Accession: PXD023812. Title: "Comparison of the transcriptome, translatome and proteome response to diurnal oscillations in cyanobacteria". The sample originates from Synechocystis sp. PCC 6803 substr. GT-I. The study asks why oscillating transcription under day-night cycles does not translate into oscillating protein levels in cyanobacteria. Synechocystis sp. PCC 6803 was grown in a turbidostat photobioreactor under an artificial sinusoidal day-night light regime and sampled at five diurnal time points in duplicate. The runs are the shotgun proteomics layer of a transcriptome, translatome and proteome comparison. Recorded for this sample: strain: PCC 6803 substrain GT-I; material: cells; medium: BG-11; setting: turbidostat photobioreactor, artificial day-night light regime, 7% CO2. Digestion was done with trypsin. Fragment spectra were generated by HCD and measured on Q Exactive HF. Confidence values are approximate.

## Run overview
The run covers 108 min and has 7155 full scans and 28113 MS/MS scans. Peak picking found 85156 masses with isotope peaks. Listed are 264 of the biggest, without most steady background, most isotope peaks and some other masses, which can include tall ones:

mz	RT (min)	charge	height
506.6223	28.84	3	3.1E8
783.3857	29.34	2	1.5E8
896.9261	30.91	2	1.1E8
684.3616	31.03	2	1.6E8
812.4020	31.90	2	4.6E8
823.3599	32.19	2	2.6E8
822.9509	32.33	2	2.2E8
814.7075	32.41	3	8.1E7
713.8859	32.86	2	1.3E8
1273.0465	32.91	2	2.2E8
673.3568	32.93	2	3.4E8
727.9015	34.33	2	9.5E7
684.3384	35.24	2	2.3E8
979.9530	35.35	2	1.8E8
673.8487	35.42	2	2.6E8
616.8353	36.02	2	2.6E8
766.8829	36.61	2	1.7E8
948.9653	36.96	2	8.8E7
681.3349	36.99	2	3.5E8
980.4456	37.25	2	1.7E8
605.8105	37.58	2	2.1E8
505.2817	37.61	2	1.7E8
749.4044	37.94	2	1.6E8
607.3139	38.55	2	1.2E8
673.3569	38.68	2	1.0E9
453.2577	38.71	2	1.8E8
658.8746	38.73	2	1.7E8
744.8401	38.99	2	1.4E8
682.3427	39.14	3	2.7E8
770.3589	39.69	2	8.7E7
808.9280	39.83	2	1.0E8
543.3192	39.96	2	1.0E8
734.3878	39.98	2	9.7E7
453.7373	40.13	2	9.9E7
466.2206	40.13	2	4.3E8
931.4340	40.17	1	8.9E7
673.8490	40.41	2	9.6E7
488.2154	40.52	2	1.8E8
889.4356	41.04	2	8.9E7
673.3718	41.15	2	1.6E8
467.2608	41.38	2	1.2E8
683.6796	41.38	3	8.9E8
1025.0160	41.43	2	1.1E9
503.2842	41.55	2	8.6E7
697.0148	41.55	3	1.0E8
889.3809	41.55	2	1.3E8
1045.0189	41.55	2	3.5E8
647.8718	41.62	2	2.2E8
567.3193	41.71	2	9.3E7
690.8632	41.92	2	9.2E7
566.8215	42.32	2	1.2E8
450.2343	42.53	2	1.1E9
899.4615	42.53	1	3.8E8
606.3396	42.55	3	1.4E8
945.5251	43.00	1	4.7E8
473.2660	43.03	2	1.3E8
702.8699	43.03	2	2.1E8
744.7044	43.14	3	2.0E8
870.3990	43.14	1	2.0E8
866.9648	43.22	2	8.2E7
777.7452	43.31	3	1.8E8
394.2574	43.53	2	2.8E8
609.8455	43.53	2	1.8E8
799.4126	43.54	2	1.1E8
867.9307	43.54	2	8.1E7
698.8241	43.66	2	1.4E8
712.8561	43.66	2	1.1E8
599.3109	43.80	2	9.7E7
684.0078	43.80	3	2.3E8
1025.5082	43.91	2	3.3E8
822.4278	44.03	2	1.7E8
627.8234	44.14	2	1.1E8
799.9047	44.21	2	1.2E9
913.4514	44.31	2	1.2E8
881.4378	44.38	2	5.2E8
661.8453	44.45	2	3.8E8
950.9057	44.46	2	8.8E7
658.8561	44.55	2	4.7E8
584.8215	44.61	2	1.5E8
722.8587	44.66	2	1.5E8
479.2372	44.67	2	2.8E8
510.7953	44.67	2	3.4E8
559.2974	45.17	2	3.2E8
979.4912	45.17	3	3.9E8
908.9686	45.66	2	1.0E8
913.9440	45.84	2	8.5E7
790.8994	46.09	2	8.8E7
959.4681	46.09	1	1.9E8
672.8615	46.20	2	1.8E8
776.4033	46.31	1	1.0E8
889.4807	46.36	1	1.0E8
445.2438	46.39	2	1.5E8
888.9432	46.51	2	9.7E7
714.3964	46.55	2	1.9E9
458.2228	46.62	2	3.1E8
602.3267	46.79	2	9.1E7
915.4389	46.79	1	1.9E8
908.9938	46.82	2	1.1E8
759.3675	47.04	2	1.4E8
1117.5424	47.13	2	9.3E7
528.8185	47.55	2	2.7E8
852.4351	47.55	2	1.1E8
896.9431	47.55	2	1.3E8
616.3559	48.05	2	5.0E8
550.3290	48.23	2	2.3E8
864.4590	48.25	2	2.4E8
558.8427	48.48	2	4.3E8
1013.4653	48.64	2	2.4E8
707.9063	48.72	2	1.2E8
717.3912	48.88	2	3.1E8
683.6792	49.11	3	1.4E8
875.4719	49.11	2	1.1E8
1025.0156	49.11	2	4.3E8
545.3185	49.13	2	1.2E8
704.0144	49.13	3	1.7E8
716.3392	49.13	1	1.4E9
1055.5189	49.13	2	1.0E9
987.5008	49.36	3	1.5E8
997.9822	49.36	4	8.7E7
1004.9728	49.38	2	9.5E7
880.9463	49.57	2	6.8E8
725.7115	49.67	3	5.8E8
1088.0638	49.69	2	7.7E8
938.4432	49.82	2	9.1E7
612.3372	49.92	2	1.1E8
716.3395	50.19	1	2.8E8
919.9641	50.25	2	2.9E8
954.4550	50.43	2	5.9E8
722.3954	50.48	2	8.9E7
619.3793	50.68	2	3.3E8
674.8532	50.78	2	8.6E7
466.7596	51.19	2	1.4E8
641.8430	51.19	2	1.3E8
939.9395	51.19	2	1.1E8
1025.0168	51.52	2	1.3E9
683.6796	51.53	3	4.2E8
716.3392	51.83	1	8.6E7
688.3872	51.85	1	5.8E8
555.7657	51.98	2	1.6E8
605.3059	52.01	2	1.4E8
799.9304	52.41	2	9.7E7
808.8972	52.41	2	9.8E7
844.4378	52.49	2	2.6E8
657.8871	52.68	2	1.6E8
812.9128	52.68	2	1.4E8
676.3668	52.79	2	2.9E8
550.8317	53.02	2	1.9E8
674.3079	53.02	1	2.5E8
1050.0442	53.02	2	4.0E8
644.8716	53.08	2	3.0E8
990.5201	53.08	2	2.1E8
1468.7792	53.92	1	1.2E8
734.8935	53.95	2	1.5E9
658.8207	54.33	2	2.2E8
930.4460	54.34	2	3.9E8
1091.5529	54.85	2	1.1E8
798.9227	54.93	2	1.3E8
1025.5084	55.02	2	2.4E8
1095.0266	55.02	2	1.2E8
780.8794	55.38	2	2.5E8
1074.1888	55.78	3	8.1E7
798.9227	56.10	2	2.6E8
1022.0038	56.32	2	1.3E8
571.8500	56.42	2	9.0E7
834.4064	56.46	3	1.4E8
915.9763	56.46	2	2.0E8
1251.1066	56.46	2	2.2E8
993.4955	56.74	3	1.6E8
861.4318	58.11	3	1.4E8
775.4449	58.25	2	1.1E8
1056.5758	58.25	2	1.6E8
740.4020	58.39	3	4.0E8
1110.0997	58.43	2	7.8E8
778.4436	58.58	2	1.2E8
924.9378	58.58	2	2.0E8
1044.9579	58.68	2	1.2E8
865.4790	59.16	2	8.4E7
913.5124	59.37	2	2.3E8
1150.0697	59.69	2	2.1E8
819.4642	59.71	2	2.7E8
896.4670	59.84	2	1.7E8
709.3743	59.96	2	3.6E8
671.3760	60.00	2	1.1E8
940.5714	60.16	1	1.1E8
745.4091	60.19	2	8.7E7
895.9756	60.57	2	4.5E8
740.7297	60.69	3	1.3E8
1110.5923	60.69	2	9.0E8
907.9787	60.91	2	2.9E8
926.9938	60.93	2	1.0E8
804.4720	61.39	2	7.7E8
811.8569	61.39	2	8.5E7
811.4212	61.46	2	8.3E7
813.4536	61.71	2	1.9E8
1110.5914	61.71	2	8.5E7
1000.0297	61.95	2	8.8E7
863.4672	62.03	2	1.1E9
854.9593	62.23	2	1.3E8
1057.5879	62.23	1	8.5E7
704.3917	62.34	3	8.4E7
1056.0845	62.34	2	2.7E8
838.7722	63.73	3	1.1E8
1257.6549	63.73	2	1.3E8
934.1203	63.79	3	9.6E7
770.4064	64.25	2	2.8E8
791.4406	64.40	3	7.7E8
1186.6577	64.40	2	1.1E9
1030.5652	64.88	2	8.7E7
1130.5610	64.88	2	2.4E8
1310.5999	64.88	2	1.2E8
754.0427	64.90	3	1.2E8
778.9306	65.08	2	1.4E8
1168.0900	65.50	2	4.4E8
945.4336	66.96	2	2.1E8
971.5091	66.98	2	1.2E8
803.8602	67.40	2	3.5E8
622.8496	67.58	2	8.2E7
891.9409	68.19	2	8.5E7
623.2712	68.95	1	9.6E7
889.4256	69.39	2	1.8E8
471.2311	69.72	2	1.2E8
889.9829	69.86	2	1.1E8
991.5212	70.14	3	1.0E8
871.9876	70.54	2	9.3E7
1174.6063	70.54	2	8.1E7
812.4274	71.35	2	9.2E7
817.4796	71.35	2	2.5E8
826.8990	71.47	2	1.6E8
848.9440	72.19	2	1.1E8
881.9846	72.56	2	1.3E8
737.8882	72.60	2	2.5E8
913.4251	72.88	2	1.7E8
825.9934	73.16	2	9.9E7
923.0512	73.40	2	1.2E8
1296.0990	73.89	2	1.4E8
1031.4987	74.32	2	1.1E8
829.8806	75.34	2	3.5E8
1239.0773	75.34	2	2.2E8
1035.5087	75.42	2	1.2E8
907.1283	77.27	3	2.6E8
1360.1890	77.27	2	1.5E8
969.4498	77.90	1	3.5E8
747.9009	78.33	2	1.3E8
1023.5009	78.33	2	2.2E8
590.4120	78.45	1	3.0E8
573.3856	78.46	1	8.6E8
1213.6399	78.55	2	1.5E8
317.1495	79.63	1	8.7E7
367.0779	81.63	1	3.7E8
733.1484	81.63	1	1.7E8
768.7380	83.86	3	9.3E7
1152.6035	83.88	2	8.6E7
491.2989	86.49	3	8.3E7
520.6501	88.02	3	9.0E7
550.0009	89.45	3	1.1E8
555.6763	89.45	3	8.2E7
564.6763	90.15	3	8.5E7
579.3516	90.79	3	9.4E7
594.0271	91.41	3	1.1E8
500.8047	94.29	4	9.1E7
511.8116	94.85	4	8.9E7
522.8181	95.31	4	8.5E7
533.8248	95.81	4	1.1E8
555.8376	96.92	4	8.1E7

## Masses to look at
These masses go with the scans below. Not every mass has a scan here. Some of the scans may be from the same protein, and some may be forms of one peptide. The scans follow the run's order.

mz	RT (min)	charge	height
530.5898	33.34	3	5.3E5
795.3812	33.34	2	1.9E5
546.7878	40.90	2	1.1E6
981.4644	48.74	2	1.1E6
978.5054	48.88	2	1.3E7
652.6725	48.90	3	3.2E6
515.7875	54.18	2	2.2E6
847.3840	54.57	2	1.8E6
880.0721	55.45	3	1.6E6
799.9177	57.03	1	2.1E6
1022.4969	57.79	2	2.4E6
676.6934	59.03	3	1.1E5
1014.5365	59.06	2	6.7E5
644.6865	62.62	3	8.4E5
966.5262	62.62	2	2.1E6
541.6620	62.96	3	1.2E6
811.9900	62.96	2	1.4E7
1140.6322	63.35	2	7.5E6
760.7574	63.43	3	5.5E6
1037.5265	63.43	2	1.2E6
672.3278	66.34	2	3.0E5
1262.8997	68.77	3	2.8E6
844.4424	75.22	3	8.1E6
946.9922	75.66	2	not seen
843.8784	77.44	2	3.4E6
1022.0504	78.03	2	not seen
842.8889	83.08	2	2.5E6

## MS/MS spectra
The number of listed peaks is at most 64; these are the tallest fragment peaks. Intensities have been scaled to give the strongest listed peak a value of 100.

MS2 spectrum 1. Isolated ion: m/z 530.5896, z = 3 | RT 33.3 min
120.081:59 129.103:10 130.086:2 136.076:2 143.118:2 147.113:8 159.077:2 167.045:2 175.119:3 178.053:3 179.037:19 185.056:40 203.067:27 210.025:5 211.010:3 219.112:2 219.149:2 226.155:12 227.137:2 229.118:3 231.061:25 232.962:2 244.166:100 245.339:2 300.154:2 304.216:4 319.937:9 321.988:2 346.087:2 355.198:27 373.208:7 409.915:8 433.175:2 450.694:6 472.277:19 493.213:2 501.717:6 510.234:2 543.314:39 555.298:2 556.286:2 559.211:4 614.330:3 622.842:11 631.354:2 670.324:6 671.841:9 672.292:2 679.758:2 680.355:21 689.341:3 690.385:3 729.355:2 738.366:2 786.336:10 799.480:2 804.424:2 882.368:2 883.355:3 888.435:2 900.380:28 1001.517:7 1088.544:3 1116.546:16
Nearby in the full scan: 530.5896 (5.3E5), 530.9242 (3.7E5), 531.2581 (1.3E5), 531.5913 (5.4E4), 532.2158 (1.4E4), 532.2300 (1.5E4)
Sequences that fit:
1. DDDGRLNNFAVEPK (0.99)
Interpreted peaks: 244.166 is y2; 120.081 is Imm-F; 543.314 is y5; 900.380 is b8; 203.067 is a2; 355.198 is y3-H2O; 231.061 is b2; 680.355 is y12(2+); 472.277 is y4; 226.155 is y2-H2O; 622.842 is y11(2+); 129.103 is y1-H2O; 786.336 is b7; 671.841 is y12-NH3(2+); 147.113 is y1; 373.208 is y3; 450.694 is b8(2+); 559.211 is b5; 614.330 is y11-NH3(2+); 690.385 is y6; 229.118 is int VE; 883.355 is b8-NH3; 346.087 is b3; 130.086 is y1-NH3; 804.424 is y7; 882.368 is b8-H2O; 729.355 is y13-NH3(2+); 672.292 is b6; 300.154 is int AVE; 219.112 is int FA; 227.137 is y2-NH3

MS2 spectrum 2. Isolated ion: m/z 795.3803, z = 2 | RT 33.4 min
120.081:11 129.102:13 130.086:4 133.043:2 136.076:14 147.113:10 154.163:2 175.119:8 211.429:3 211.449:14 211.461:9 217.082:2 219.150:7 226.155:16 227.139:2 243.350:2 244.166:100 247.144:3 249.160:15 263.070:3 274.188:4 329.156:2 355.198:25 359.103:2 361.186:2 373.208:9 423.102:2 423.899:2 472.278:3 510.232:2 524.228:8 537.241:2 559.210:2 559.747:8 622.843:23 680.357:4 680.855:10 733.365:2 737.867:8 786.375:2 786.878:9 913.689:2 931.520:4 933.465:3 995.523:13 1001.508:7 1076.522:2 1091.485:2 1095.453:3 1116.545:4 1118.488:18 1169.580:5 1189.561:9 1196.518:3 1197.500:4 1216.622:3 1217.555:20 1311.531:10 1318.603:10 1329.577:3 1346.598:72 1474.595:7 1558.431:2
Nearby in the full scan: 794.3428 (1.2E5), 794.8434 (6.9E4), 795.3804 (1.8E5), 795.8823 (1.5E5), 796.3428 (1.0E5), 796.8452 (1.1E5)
The same neutral mass as scan 1, at another charge and at about the same time. Recurring here: scan 1's b5, y1, y2, y3, y4, y11(2+) and y12(2+).
Sequences that fit:
1. DDDGRLNNFAVEPK (0.99)
Interpreted peaks: 244.166 is y2; 1346.598 is b12; 355.198 is y3-H2O; 622.843 is y11(2+); 1217.555 is b11; 1118.488 is b10; 226.155 is y2-H2O; 129.102 is y1-H2O; 120.081 is Imm-F; 1318.603 is a12; 147.113 is y1; 1189.561 is a11; 373.208 is y3; 524.228 is b9(2+); 559.747 is b10(2+); 737.867 is y13(2+); 680.357 is y12(2+); 130.086 is y1-NH3; 472.278 is y4; 1329.577 is b12-NH3; 786.375 is p-H2O(2+); 329.156 is int DGR; 227.139 is y2-NH3; 559.210 is b5

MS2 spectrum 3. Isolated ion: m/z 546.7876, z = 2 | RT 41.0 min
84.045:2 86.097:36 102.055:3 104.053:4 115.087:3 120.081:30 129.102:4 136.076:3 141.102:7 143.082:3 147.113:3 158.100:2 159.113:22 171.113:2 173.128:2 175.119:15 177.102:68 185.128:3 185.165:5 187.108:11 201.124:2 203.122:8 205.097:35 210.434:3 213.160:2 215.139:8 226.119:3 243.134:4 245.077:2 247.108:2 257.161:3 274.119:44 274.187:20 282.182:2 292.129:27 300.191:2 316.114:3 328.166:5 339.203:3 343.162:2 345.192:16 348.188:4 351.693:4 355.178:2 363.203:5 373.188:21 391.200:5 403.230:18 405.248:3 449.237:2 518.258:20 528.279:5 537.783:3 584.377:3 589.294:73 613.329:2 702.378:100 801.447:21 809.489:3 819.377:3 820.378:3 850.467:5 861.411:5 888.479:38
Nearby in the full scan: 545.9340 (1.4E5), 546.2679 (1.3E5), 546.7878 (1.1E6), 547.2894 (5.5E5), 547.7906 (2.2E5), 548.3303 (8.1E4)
Sequences that fit:
1. GFSVIADEVR (0.99)
Interpreted peaks: 702.378 is y6; 589.294 is y5; 177.102 is a2; 274.119 is b3-H2O; 888.479 is y8; 86.097 is Imm-L/I; 205.097 is b2; 120.081 is Imm-F; 292.129 is b3; 159.113 is int SV-CO; 373.188 is b4-H2O; 801.447 is y7; 274.187 is y2; 518.258 is y4; 403.230 is y3; 175.119 is y1; 187.108 is int SV; 185.165 is int VI-CO; 363.203 is a4; 391.200 is b4; 351.693 is y6(2+); 537.783 is p-H2O(2+); 316.114 is int ADE; 102.055 is Imm-E; 185.128 is int IA; 257.161 is y2-NH3; 282.182 is int SVI-H2O; 300.191 is int SVI; 213.160 is int VI; 84.045 is Imm-E-H2O; 245.077 is int DE

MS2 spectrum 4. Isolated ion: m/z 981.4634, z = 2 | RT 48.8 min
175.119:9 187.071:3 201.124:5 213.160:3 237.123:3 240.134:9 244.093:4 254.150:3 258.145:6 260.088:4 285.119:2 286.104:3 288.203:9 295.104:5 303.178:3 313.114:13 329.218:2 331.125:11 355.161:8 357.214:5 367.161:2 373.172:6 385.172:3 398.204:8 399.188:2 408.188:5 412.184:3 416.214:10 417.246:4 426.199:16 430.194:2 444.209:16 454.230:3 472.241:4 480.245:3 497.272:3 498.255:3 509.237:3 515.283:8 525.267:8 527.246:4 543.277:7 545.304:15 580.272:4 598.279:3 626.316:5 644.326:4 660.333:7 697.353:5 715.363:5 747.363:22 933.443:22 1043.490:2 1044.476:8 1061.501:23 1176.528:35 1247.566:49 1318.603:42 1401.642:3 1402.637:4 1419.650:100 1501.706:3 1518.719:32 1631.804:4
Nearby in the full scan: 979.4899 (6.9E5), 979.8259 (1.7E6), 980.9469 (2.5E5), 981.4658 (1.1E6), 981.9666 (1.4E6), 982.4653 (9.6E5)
Sequences that fit:
1. ADGSLVTAADQWSDQELR (0.99)
Interpreted peaks: 1419.650 is y12; 1247.566 is y10; 1318.603 is y11; 1176.528 is y9; 1518.719 is y13; 1061.501 is y8; 747.363 is y6; 933.443 is y7; 426.199 is b5-H2O; 444.209 is b5; 545.304 is y4; 313.114 is b4-H2O; 331.125 is b4; 416.214 is a5; 240.134 is int GSL-H2O; 175.119 is y1; 288.203 is y2; 525.267 is b6-H2O; 515.283 is a6; 1044.476 is y8-NH3; 543.277 is b6; 660.333 is y5; 373.172 is int DGSL; 258.145 is int GSL; 697.353 is b8-H2O; 357.214 is int GSLV; 626.316 is b7-H2O; 715.363 is b8; 201.124 is int SL; 1402.637 is y12-H2O M+1; 644.326 is b7; 1631.804 is y14; 244.093 is b3; 417.246 is y3; 260.088 is int DGS; 187.071 is b2; 1401.642 is y12-H2O; 213.160 is int LV; 1501.706 is y13-NH3; 1043.490 is y8-H2O

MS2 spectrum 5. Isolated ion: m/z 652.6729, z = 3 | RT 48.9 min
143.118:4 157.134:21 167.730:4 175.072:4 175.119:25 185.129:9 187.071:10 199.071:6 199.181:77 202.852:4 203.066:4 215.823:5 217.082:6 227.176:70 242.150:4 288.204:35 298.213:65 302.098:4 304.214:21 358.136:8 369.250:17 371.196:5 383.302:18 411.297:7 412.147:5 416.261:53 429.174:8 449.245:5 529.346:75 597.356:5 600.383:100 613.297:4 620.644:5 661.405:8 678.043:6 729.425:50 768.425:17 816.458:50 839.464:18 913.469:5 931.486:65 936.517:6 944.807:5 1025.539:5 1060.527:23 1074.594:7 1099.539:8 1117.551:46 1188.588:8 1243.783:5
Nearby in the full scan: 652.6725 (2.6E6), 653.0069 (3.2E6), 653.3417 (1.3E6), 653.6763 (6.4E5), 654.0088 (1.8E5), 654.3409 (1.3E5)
Sequences that fit:
1. LLAIADGNAGEDSEALQLR (0.99)
Interpreted peaks: 600.383 is y5; 199.181 is a2; 529.346 is y4; 227.176 is b2; 931.486 is y8; 298.213 is b3; 416.261 is y3; 816.458 is y7; 729.425 is y6; 1117.551 is y10; 288.204 is y2; 175.119 is y1; 1060.527 is y9; 157.134 is int LA-CO; 383.302 is a4; 839.464 is b9; 369.250 is int LAIA; 768.425 is b8; 187.071 is int AD; 185.129 is int LA; 1188.588 is y11; 358.136 is int ADGN; 1099.539 is y10-H2O; 411.297 is b4; 199.071 is int SE-H2O; 217.082 is int SE; 913.469 is y8-H2O; 597.356 is b6; 371.196 is int AIAD; 203.066 is int DS; 175.072 is int DS-CO; 302.098 is int GED; 242.150 is int LQ

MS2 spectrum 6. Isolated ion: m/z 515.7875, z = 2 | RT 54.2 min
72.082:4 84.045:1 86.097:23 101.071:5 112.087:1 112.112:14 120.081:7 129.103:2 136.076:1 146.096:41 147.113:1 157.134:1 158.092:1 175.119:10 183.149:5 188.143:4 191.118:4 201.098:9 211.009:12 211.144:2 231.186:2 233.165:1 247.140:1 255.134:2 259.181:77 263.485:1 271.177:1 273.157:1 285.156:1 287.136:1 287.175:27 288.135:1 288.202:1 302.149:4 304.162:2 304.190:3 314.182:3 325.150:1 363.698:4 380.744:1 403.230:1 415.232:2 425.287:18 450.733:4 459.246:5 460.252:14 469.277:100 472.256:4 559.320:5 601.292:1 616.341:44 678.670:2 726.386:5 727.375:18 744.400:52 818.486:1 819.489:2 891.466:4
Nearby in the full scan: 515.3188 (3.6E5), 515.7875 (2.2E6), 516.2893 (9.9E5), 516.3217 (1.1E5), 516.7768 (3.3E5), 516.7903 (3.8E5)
Sequences that fit:
1. [Delta:H(2)C(2)]-IFQGVGVER (0.85)
Interpreted peaks: 259.181 is a2; 744.400 is y7; 616.341 is y6; 287.175 is b2; 86.097 is Imm-L/I; 727.375 is y7-NH3; 460.252 is y4; 112.112 is a1; 175.119 is y1; 120.081 is Imm-F; 559.320 is y5; 726.386 is y7-H2O; 101.071 is Imm-Q; 363.698 is y7-H2O(2+); 891.466 is y8; 72.082 is Imm-V; 472.256 is b4; 415.232 is b3; 304.162 is y2; 287.136 is y2-NH3; 403.230 is y3; 84.045 is Imm-E-H2O; 112.087 is Imm-R-NH3; 158.092 is y1-NH3; 285.156 is int QGV

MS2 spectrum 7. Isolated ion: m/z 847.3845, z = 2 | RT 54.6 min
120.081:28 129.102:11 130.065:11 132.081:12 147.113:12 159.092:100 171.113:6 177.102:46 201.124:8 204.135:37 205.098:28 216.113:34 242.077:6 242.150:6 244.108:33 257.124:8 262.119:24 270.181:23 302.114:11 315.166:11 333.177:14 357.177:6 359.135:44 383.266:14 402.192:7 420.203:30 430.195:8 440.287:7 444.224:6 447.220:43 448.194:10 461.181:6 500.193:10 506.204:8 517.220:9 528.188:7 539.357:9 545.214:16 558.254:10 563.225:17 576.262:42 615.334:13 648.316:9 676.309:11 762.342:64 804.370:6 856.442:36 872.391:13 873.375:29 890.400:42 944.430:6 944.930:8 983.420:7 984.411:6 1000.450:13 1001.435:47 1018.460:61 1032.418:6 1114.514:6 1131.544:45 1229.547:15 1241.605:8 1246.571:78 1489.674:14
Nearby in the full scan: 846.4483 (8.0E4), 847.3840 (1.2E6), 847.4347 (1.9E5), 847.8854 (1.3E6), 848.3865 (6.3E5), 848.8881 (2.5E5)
Sequences that fit:
1. GFGWDIQQWENEGK (0.99)
Interpreted peaks: 159.092 is Imm-W; 1246.571 is y10; 762.342 is y6; 1018.460 is y8; 1001.435 is y8-NH3; 177.102 is a2; 1131.544 is y9; 359.135 is int GWD; 447.220 is y4; 890.400 is y7; 576.262 is y5; 204.135 is y2; 244.108 is b3-H2O; 420.203 is a4; 873.375 is y7-NH3; 205.098 is b2; 120.081 is Imm-F; 262.119 is b3; 563.225 is b5; 545.214 is b5-H2O; 1229.547 is b10-H2O; 1489.674 is y12; 333.177 is y3; 872.391 is y7-H2O; 1000.450 is y8-H2O; 147.113 is y1; 302.114 is int WD; 676.309 is b6; 129.102 is y1-H2O; 315.166 is y3-H2O; 558.254 is y5-H2O; 448.194 is b4; 648.316 is a6; 506.204 is int FGWD; 257.124 is int QQ; 357.177 is int DIQ; 1114.514 is y9-NH3; 804.370 is b7; 242.150 is int IQ
Looks chimeric with: GLVIIGVPC[Carbamidomethyl]NQFGAQEPGSPEEIK, charge 3, m/z 847.10; its peaks: 171.113 is b2; 270.181 is b3; 383.266 is b4; 615.334 is y5; 856.442 is y8; 1241.605 is y12

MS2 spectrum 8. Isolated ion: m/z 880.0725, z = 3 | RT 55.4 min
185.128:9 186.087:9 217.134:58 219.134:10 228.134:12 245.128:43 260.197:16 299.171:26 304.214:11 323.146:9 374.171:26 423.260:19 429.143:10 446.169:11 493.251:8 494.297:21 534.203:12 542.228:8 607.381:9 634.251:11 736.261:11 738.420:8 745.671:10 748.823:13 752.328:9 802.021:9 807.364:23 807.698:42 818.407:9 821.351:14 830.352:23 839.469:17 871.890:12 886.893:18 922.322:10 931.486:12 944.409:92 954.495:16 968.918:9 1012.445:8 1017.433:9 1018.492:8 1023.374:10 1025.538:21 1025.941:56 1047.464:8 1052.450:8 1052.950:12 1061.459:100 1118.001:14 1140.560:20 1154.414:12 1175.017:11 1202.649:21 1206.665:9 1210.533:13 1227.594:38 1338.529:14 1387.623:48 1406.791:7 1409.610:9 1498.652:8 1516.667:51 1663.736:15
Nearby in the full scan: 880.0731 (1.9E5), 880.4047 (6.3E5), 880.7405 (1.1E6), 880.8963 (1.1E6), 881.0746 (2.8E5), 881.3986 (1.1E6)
Sequences that fit:
1. ANHGLSGDARDEAN[Deamidated]SYLDYAINALS (0.90)
Interpreted peaks: 1061.459 is b20(2+); 944.409 is b18(2+); 1025.941 is b19(2+); 299.171 is int AIN; 830.352 is b16(2+); 886.893 is b17(2+); 1118.001 is b21(2+); 821.351 is b16-H2O(2+); 1210.533 is b23(2+); 748.823 is b15(2+); 1052.950 is b20-NH3(2+); 1175.017 is b22(2+); 219.134 is y2; 1409.610 is b14; 186.087 is b2; 323.146 is b3; 752.328 is b8; 1017.433 is b19-NH3(2+); 493.251 is b5; 1052.450 is b20-H2O(2+)

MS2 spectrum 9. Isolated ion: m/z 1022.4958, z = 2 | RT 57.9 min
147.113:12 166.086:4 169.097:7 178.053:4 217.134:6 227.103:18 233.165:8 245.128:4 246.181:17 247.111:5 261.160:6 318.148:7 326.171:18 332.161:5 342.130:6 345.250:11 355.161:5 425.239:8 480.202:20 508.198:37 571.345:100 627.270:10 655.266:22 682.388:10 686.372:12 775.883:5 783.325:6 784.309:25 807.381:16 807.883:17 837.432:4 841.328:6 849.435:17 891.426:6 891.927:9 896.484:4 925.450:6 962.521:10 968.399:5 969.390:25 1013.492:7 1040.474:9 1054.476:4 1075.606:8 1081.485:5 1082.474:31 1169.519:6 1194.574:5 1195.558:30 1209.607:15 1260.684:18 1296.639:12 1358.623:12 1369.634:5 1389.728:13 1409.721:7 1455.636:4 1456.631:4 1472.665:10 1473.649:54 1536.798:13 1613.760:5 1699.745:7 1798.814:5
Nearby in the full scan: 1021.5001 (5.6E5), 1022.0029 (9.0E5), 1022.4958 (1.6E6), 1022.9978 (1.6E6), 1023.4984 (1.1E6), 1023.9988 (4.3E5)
Sequences that fit:
1. MPEQFLSPGTAPYYVWR selected as M+2 (0.60)
Interpreted peaks: 1209.607 is y10; 1296.639 is y11; 1409.721 is y12

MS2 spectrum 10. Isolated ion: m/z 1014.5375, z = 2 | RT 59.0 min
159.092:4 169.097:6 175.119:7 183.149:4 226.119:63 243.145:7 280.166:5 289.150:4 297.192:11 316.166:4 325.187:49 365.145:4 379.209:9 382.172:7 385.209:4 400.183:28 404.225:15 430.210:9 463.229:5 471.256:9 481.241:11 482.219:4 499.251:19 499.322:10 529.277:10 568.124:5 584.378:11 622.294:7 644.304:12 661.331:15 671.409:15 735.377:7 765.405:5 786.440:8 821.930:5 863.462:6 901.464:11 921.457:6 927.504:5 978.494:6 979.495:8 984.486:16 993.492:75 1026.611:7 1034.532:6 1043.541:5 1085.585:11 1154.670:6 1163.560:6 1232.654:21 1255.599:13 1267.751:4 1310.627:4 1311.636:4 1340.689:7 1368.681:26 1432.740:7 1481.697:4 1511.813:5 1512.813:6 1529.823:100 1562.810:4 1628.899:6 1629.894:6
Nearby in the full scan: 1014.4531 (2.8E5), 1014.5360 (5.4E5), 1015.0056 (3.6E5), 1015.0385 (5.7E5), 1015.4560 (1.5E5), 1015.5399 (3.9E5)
Sequences that fit:
1. SSPQVPTVFAIDDSPLNLK (0.99)
Interpreted peaks: 1529.823 is y14; 325.187 is int PQV; 400.183 is b4; 1232.654 is y11; 499.251 is b5; 671.409 is y6; 901.464 is y8; 481.241 is b5-H2O; 584.378 is y5; 1085.585 is y10; 471.256 is a5; 786.440 is y7; 382.172 is b4-H2O; 1512.813 is y14-H2O M+1; 1629.894 is y15 M+1; 1628.899 is y15; 1511.813 is y14-H2O; 927.504 is y17(2+)
Looks chimeric with: WGDSTGNFNQWIQDGFR, charge 2, m/z 1014.45; its peaks: 175.119 is y1; 379.209 is y3; 622.294 is y5; 735.377 is y6; 921.457 is y7; 1163.560 is y9; 1310.627 is y10; 1481.697 is y12

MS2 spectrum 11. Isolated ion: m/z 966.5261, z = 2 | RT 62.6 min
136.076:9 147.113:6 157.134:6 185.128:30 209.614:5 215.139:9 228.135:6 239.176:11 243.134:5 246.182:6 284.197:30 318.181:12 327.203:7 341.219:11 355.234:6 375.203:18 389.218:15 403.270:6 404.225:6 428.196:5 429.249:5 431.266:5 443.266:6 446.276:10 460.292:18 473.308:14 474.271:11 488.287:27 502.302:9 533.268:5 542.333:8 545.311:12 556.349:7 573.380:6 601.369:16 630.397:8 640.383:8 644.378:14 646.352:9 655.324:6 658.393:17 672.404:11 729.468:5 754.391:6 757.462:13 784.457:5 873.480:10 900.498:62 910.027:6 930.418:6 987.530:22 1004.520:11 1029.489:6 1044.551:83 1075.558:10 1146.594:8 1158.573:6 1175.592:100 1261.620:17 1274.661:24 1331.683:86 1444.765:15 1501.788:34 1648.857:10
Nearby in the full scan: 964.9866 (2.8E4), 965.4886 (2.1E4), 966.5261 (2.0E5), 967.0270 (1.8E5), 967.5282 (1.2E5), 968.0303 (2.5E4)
Sequences that fit:
1. IAVFGLGVMGSPMAQNLVK (0.99)
Interpreted peaks: 1175.592 is y11; 1331.683 is b14; 1044.551 is y10; 900.498 is y8; 1501.788 is y15; 185.128 is b2; 284.197 is b3; 488.287 is b5; 1274.661 is y12; 987.530 is y9; 460.292 is a5; 375.203 is int AVFG; 658.393 is b7; 601.369 is b6; 1444.765 is y14; 473.308 is y4; 757.462 is b8; 318.181 is int AVF; 672.404 is y6; 1648.857 is y16; 640.383 is b7-H2O; 630.397 is a7; 327.203 is int NLV; 573.380 is a6; 147.113 is y1; 403.270 is a4; 157.134 is a2; 655.324 is int PMAQNL; 228.135 is int NL; 1158.573 is y11-NH3; 246.182 is y2; 431.266 is b4; 428.196 is int PMAQ; 729.468 is a8

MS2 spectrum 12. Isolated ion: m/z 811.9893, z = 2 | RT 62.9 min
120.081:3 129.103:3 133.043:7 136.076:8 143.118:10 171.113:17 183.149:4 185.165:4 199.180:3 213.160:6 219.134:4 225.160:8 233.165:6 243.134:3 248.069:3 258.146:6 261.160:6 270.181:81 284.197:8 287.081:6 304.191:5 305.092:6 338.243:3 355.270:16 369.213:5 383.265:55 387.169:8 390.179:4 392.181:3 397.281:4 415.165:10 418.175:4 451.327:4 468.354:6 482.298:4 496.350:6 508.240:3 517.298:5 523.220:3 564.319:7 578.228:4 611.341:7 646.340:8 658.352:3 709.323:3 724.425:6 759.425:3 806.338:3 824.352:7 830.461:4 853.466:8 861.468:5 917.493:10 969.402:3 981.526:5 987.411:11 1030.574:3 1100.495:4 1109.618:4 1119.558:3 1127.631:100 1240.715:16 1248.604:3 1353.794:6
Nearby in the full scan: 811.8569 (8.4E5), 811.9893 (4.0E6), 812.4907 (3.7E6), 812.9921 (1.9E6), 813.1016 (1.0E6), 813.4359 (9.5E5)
Sequences that fit:
1. GIVIIPLSAIELEQK (0.99)
Interpreted peaks: 1127.631 is y10; 270.181 is b3; 383.265 is b4; 171.113 is b2; 355.270 is a4; 1240.715 is y11; 143.118 is a2; 917.493 is y8; 646.340 is y5; 564.319 is y10(2+); 611.341 is int PLSAIE; 468.354 is a5; 258.146 is y2-NH3; 496.350 is b5; 1353.794 is y12; 213.160 is int IV; 369.213 is int PLSA; 517.298 is y4; 482.298 is int PLSAI; 1109.618 is y10-H2O; 830.461 is y7; 185.165 is int IV-CO; 759.425 is y6; 243.134 is int IE; 1030.574 is y9; 129.103 is y1-H2O
Looks chimeric with: EM[Oxidation]GVYLDYIC[Carbamidomethyl]SGLS, charge 2, m/z 811.86; its peaks: 219.134 is y2; 523.220 is y5; 709.323 is b6; 824.352 is b7; 987.411 is b8; 1100.495 is b9

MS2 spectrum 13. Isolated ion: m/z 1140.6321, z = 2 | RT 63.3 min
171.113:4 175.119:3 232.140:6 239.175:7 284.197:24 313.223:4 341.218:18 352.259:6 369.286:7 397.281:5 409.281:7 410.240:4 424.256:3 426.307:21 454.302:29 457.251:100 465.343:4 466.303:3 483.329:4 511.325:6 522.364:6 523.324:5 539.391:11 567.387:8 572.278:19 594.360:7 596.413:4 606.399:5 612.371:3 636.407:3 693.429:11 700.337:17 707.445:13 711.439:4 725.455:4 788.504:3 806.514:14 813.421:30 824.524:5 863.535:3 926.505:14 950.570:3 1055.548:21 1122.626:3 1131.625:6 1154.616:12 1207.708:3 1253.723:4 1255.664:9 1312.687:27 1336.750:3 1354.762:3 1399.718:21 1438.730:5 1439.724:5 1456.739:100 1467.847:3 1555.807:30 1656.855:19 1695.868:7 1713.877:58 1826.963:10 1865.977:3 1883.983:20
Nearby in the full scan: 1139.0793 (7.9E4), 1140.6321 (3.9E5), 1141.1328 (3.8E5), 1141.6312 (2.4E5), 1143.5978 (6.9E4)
Sequences that fit:
1. IGLLGLGTVGSGTVEILQDPQGR (0.99)
Interpreted peaks: 457.251 is y4; 1456.739 is y14; 1713.877 is y17; 813.421 is y7; 1555.807 is y15; 454.302 is b5; 1312.687 is y12; 284.197 is b3; 1399.718 is y13; 1055.548 is y9; 426.307 is a5; 1883.983 is y19; 1656.855 is y16; 572.278 is y5; 341.218 is int GLLG; 700.337 is y6; 806.514 is b9-H2O; 926.505 is y8; 707.445 is b8-H2O; 1154.616 is y10; 539.391 is a6; 1826.963 is y18; 1255.664 is y11; 567.387 is b6; 369.286 is a4; 1695.868 is y17-H2O; 1131.625 is p-H2O(2+); 232.140 is y2; 1439.724 is y14-NH3; 606.399 is b7-H2O; 824.524 is b9; 1438.730 is y14-H2O; 397.281 is b4; 171.113 is b2; 725.455 is b8; 175.119 is y1; 1354.762 is b15; 863.535 is b10-H2O; 1467.847 is b16; 950.570 is b11-H2O; 1336.750 is b15-H2O; 1865.977 is y19-H2O; 1207.708 is b14-H2O

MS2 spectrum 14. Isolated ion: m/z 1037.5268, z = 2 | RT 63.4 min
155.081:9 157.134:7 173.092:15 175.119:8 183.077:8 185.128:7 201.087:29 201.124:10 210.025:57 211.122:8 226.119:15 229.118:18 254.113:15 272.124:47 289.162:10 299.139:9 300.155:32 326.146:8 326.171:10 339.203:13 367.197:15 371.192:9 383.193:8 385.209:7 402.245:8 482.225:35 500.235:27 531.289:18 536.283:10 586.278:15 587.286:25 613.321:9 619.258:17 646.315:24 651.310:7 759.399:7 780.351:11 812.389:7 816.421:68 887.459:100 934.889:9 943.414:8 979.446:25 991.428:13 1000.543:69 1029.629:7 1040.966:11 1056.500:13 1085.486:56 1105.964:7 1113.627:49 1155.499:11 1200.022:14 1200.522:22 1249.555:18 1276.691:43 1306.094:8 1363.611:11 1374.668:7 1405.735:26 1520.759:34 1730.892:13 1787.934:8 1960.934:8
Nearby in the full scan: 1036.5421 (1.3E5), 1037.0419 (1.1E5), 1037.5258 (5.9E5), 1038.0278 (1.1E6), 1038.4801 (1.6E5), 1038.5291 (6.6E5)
Sequences that fit:
1. AGGTGPLDEYLIAGIDEINR (0.99)
Interpreted peaks: 887.459 is y8; 1000.543 is y9; 816.421 is y7; 1113.627 is y10; 1276.691 is y11; 1520.759 is y13; 1405.735 is y12; 646.315 is y5; 531.289 is y4; 229.118 is int LD; 1730.892 is y15; 1056.500 is b11-H2O; 780.351 is b9-H2O; 289.162 is y2; 201.124 is int LD-CO; 326.171 is int PLD; 536.283 is b7-H2O; 155.081 is int GP; 943.414 is b10-H2O; 383.193 is int GPLD; 326.146 is b5-H2O; 175.119 is y1; 402.245 is y3; 759.399 is y6; 157.134 is int IA-CO; 185.128 is int IA; 651.310 is b8-H2O

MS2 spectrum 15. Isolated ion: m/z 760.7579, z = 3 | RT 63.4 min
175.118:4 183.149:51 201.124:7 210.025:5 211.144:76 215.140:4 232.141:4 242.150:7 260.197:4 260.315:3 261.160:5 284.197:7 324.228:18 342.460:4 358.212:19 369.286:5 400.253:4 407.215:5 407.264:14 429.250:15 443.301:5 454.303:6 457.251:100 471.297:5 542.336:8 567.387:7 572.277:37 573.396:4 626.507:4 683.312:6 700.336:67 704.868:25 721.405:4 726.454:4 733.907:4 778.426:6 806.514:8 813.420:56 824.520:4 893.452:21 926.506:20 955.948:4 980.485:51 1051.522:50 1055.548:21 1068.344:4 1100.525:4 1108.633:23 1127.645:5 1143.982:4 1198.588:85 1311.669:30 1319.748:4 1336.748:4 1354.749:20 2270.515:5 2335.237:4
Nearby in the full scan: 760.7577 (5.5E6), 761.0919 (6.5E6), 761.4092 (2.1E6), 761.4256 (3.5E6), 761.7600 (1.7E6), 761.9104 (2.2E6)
Same neutral mass as scan 13, in a different charge state and at about the same time. Recurring here: scan 13's y1, y2, y4, y5, y6, y7, y8 and y9.
Sequences that fit:
1. IGLLGLGTVGSGTVEILQDPQGR (0.99)
Interpreted peaks: 457.251 is y4; 700.336 is y6; 813.420 is y7; 572.277 is y5; 1108.633 is b13-H2O; 1055.548 is y9; 1354.749 is b15; 926.506 is y8; 806.514 is b9-H2O; 284.197 is b3; 567.387 is b6; 242.150 is int LQ; 201.124 is int TV; 454.303 is b5; 683.312 is y6-NH3; 407.215 is y7(2+); 824.520 is b9; 232.141 is y2; 1336.748 is b15-H2O; 175.118 is y1

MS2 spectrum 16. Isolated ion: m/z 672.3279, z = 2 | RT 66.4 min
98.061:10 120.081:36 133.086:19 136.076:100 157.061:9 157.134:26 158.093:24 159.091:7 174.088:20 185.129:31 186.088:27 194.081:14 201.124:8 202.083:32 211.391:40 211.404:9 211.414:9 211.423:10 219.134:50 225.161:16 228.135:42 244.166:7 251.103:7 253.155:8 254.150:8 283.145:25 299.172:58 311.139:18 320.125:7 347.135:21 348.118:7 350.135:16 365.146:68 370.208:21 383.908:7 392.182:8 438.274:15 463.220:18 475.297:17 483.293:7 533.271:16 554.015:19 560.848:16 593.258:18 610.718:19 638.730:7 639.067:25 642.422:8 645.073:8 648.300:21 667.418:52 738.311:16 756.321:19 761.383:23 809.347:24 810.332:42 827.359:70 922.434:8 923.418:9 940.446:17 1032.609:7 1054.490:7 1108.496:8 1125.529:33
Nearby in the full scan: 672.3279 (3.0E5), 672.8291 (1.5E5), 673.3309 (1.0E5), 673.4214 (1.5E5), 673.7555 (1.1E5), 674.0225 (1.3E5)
Sequences that fit:
1. NSYLDYAINALS (0.99)
Interpreted peaks: 136.076 is Imm-Y; 827.359 is b7; 365.146 is b3; 299.172 is int AIN; 219.134 is y2; 810.332 is b7-NH3; 228.135 is int IN; 1125.529 is b10; 202.083 is b2; 185.129 is int AI; 186.088 is int NA; 157.134 is int AI-CO; 809.347 is b7-H2O; 158.093 is int NA-CO; 347.135 is b3-H2O; 370.208 is int AINA; 174.088 is a2; 756.321 is b6; 463.220 is int LDYA; 593.258 is b5; 940.446 is b8; 350.135 is int DYA; 738.311 is b6-H2O; 923.418 is b8-NH3; 392.182 is int YLD; 1108.496 is b10-NH3; 201.124 is y2-H2O; 922.434 is b8-H2O; 348.118 is b3-NH3; 251.103 is int SY; 1054.490 is b9

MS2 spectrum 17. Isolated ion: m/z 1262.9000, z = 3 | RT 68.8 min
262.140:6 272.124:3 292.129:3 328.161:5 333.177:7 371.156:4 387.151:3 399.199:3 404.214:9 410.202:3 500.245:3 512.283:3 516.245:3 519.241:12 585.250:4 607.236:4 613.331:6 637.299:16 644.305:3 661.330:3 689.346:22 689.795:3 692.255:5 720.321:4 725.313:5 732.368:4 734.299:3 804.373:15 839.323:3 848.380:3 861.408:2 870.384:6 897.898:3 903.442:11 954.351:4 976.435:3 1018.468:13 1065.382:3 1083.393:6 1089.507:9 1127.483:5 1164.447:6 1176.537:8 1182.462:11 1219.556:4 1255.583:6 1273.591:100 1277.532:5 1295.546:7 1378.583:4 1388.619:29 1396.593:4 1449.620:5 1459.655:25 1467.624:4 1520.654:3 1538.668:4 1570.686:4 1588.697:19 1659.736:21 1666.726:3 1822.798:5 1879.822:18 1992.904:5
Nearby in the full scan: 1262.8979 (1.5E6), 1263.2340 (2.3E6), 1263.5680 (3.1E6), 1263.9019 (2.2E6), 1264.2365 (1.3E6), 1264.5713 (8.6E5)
Sequences that fit:
1. MTSEGADFDEVLTAAQQLGYAEADPSADVDGLDAADK (0.99)
Interpreted peaks: 1273.591 is y13; 1388.619 is y14; 1459.655 is y15; 689.346 is y7; 1659.736 is y17; 1588.697 is y16; 1879.822 is y19; 637.299 is y13(2+); 804.373 is y8; 1018.468 is y10; 519.241 is y5; 903.442 is y9; 1182.462 is b11; 404.214 is y4; 1089.507 is y11; 1176.537 is y12; 333.177 is y3; 1295.546 is b12; 262.140 is y2; 1083.393 is b10; 1164.447 is b11-H2O; 1255.583 is y13-H2O; 1822.798 is y18; 1992.904 is y20; 1449.620 is b14-H2O; 328.161 is int AQQ; 1277.532 is b12-H2O; 692.255 is b7; 1378.583 is b13-H2O; 371.156 is int ADPS; 585.250 is int PSADVD; 1538.668 is b15; 1396.593 is b13; 1570.686 is y16-H2O; 954.351 is b9; 1467.624 is b14; 1065.382 is b10-H2O; 387.151 is int AEAD; 839.323 is b8; 292.129 is a3; 1520.654 is b15-H2O; 1666.726 is b16; 272.124 is int AEA; 399.199 is int AAQQ

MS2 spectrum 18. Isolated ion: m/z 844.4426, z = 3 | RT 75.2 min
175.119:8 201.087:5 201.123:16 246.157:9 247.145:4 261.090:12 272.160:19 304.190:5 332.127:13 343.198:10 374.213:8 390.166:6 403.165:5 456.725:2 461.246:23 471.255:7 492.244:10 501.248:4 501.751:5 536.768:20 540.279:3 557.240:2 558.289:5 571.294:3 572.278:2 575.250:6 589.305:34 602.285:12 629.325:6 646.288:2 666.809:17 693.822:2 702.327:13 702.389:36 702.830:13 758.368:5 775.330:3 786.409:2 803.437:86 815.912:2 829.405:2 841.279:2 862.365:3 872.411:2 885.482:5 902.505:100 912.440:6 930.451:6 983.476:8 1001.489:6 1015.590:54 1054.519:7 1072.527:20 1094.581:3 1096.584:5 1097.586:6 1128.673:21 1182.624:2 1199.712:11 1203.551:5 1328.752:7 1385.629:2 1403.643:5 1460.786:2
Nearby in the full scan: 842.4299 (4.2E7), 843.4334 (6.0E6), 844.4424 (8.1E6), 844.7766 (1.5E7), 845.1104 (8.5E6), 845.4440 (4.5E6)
Sequences that fit:
1. SLAAQSAEATAAMEALIVTIQSQAR (0.99)
Interpreted peaks: 902.505 is y8; 803.437 is y7; 1015.590 is y9; 702.389 is y6; 589.305 is y5; 461.246 is y4; 1128.673 is y10; 1072.527 is b12; 272.160 is b3; 201.123 is b2; 332.127 is int AME; 261.090 is int ME; 1199.712 is y11; 343.198 is b4; 246.157 is y2; 983.476 is b11-H2O; 175.119 is y1; 374.213 is y3; 1328.752 is y12; 1054.519 is b12-H2O; 471.255 is b5; 629.325 is b7; 930.451 is b10; 912.440 is b10-H2O; 1001.489 is b11; 758.368 is b8; 1403.643 is b15; 885.482 is y8-NH3; 558.289 is b6; 201.087 is int AE; 403.165 is int AAME; 571.294 is y5-H2O; 540.279 is b6-H2O; 786.409 is y7-NH3; 1385.629 is b15-H2O; 829.405 is b9; 572.278 is y5-NH3

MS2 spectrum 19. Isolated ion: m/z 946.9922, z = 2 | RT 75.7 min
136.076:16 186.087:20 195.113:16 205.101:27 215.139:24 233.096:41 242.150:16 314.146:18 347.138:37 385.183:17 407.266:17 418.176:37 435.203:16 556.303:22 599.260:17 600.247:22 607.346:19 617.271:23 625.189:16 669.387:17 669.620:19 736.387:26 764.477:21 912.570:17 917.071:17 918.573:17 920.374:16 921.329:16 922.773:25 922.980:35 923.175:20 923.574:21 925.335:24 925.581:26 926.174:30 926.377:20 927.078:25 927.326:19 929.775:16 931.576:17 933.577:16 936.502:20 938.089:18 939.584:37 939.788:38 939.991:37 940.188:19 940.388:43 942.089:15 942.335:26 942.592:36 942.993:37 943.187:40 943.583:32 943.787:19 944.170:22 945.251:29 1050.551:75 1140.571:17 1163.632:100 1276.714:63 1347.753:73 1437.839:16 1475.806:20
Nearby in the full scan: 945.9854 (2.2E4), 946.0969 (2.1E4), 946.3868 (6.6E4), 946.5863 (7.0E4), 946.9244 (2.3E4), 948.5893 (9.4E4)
Sequences that fit:
1. TMNAQAIINSIEAEFLK (0.99)
Interpreted peaks: 1163.632 is y10; 1050.551 is y9; 1347.753 is y12; 1276.714 is y11; 233.096 is b2; 418.176 is b4; 347.138 is b3; 205.101 is a2; 736.387 is y6; 617.271 is b6; 600.247 is b6-NH3; 1475.806 is y13; 936.502 is y8; 607.346 is y5; 314.146 is int NAQ; 1140.571 is b11-NH3; 385.183 is int NAQA; 407.266 is y3; 599.260 is b6-H2O

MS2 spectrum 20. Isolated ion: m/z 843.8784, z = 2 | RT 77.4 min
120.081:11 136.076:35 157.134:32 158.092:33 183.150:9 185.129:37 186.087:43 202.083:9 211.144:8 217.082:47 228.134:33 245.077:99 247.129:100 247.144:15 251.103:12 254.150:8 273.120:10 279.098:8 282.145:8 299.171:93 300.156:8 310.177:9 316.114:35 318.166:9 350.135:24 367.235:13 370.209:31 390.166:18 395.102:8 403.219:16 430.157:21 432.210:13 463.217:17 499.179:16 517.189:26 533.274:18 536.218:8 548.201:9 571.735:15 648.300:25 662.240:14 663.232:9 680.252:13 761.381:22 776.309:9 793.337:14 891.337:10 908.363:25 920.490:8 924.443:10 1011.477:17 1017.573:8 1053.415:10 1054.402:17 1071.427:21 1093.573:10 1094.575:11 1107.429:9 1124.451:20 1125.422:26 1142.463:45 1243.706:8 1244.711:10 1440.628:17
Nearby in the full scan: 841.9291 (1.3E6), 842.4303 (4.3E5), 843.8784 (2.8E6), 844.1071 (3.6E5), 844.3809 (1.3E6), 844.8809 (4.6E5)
Sequences that fit:
1. DEANSYLDYAINALS[Formyl] (0.90)
Interpreted peaks: 247.129 is y2; 245.077 is b2; 299.171 is int AIN; 217.082 is a2; 1142.463 is b10; 186.087 is int AN; 185.129 is int AI; 136.076 is Imm-Y; 316.114 is b3; 228.134 is int IN; 158.092 is int AN-CO; 157.134 is int AI-CO; 370.209 is int AINA; 517.189 is b5; 908.363 is b8; 350.135 is int DYA; 761.381 is y7-H2O; 1071.427 is b9; 430.157 is b4; 1124.451 is b10-H2O; 1054.402 is b9-NH3; 463.217 is int LDYA; 1440.628 is b13; 499.179 is b5-H2O; 793.337 is b7; 662.240 is b6-H2O; 680.252 is b6; 432.210 is y4; 251.103 is int SY; 273.120 is int ANS; 1053.415 is b9-H2O; 891.337 is b8-NH3; 202.083 is int NS; 776.309 is b7-NH3; 663.232 is b6-NH3; 318.166 is y3; 300.156 is y3-H2O; 279.098 is int DY

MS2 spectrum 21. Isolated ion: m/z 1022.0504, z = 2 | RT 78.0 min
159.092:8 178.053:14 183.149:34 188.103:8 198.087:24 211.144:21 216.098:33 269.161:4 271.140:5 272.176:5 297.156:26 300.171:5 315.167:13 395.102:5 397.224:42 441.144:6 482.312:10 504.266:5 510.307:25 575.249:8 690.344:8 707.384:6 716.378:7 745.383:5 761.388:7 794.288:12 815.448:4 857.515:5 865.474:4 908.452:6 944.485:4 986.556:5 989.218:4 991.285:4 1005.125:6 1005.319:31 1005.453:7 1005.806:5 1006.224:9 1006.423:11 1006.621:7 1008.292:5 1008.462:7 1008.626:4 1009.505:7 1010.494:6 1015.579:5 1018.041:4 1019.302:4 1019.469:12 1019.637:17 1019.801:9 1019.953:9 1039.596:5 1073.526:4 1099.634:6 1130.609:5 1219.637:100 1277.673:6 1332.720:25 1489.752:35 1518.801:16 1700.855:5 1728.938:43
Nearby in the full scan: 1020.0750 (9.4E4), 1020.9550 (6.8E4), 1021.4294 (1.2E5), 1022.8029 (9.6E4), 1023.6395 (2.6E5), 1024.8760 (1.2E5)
Sequences that fit:
1. NTVPLWLPLTFAWVEEK (0.99)
Interpreted peaks: 1219.637 is y10; 1728.938 is y14; 397.224 is int PLW; 183.149 is int PL-CO; 216.098 is b2; 297.156 is b3-H2O; 1332.720 is y11; 510.307 is int PLWL; 198.087 is b2-H2O; 211.144 is int PL; 1518.801 is y12; 315.167 is b3; 690.344 is y5; 159.092 is Imm-W; 188.103 is a2; 716.378 is int PLTFAW; 761.388 is y6; 1009.505 is y8; 908.452 is y7; 504.266 is y4; 300.171 is int LW; 272.176 is int LW-CO

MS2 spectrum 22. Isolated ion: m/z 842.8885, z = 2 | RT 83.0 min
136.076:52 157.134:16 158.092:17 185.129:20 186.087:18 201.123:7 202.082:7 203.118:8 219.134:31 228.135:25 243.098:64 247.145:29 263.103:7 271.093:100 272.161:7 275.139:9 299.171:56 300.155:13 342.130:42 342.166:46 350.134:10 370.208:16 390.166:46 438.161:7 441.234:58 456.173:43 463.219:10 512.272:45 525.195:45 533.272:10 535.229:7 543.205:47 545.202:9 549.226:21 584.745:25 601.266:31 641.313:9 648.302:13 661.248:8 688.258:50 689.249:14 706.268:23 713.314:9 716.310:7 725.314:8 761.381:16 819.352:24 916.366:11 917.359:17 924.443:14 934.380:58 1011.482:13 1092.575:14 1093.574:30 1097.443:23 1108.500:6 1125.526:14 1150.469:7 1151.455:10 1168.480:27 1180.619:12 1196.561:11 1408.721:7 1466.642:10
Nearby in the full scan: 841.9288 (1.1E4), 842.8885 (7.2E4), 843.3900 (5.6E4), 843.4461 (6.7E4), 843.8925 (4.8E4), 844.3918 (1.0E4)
Compared with scan 16, the neutral mass is about 341.12 Da heavier. The peaks in common include scan 16's y2. Moved by the same mass: that scan's b2 to 543.205 (b5 here), b3 to 706.268 (b6 here), b5 to 934.380 (b8 here), b6 to 1097.443 (b9 here), b7 to 1168.480 (b10 here).
Sequences that fit:
1. [Delta:H(2)C(2)]-DEANSYLDYAINALS (0.85)
Interpreted peaks: 271.093 is b2; 243.098 is a2; 934.380 is b8; 299.171 is int AIN; 136.076 is Imm-Y; 688.258 is b6-H2O; 543.205 is b5; 525.195 is b5-H2O; 456.173 is b4; 342.130 is b3; 219.134 is y2; 1168.480 is b10; 228.135 is int IN; 819.352 is b7; 1097.443 is b9; 706.268 is b6; 185.129 is int AI; 186.087 is int AN; 917.359 is b8-NH3; 158.092 is int AN-CO; 157.134 is int AI-CO; 370.208 is int AINA; 916.366 is b8-H2O; 1151.455 is b10-NH3; 463.219 is int LDYA; 350.134 is int DYA; 1466.642 is b13; 202.082 is int NS; 438.161 is b4-H2O; 201.123 is y2-H2O; 272.161 is y3-H2O; 1150.469 is b10-H2O

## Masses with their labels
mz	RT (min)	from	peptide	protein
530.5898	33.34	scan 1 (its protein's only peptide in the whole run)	DDDGRLNNFAVEPK	psb34 (rests on one peptide)
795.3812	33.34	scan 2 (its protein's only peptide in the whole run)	DDDGRLNNFAVEPK	psb34 (rests on one peptide)
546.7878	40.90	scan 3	GFSVIADEVR	tar
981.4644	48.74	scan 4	ADGSLVTAADQWSDQELR	Monophosphatase (P74542)
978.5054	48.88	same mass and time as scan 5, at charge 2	LLAIADGNAGEDSEALQLR	hom
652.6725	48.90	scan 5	LLAIADGNAGEDSEALQLR	hom
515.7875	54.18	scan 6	[Delta:H(2)C(2)]-IFQGVGVER	rplS
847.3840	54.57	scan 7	GFGWDIQQWENEGK	kaiC3
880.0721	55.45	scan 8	ANHGLSGDARDEAN[Deamidated]SYLDYAINALS	cpcA
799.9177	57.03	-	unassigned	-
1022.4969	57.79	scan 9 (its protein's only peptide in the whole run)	MPEQFLSPGTAPYYVWR selected as M+2 (uncertain)	Sll1696 protein (P73702), if the peptide is right (rests on one peptide)
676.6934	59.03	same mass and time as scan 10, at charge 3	SSPQVPTVFAIDDSPLNLK	Regulatory components of sensory transduction system (P72843)
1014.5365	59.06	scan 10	SSPQVPTVFAIDDSPLNLK	Regulatory components of sensory transduction system (P72843)
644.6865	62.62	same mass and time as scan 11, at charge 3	IAVFGLGVMGSPMAQNLVK	slr0229
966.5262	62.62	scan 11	IAVFGLGVMGSPMAQNLVK	slr0229
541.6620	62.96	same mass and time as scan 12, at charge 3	GIVIIPLSAIELEQK	kaiC3
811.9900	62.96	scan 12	GIVIIPLSAIELEQK	kaiC3
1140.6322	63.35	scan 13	IGLLGLGTVGSGTVEILQDPQGR	hom
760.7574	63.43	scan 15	IGLLGLGTVGSGTVEILQDPQGR	hom
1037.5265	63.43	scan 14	AGGTGPLDEYLIAGIDEINR	cpcA
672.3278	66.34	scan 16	NSYLDYAINALS	cpcA
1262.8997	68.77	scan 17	MTSEGADFDEVLTAAQQLGYAEADPSADVDGLDAADK	hom
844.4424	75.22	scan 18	SLAAQSAEATAAMEALIVTIQSQAR	tar
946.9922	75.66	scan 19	TMNAQAIINSIEAEFLK	rplS
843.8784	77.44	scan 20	DEANSYLDYAINALS[Formyl]	cpcA
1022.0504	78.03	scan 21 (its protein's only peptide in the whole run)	NTVPLWLPLTFAWVEEK	dfrA (rests on one peptide)
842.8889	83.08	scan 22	[Delta:H(2)C(2)]-DEANSYLDYAINALS	cpcA

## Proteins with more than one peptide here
- Scans 3 and 18: 2 peptides of Methyl-accepting chemotaxis protein II (tar, Q55444). These scans cover residues 91-125 of its 163 residues.
- Scans 5, 13, 15 and 17: 3 peptides of Homoserine dehydrogenase (hom, P52986). These scans cover residues 5-27, 166-202 and 245-263 of its 433 residues.
- Scans 6 and 19: 2 peptides of Large ribosomal subunit protein bL19 (rplS, P36239). These scans cover residues 2-18 and 68-76 of its 122 residues.
- Scans 7 and 12: 2 peptides of Circadian clock protein KaiC3 (kaiC3, P74503). These scans cover residues 79-92 and 235-249 of its 505 residues.
- Scans 8, 14, 16, 20 and 22: 4 peptides of C-phycocyanin alpha subunit (cpcA, Q54715). These scans cover residues 101-120 and 138-162 of its 162 residues.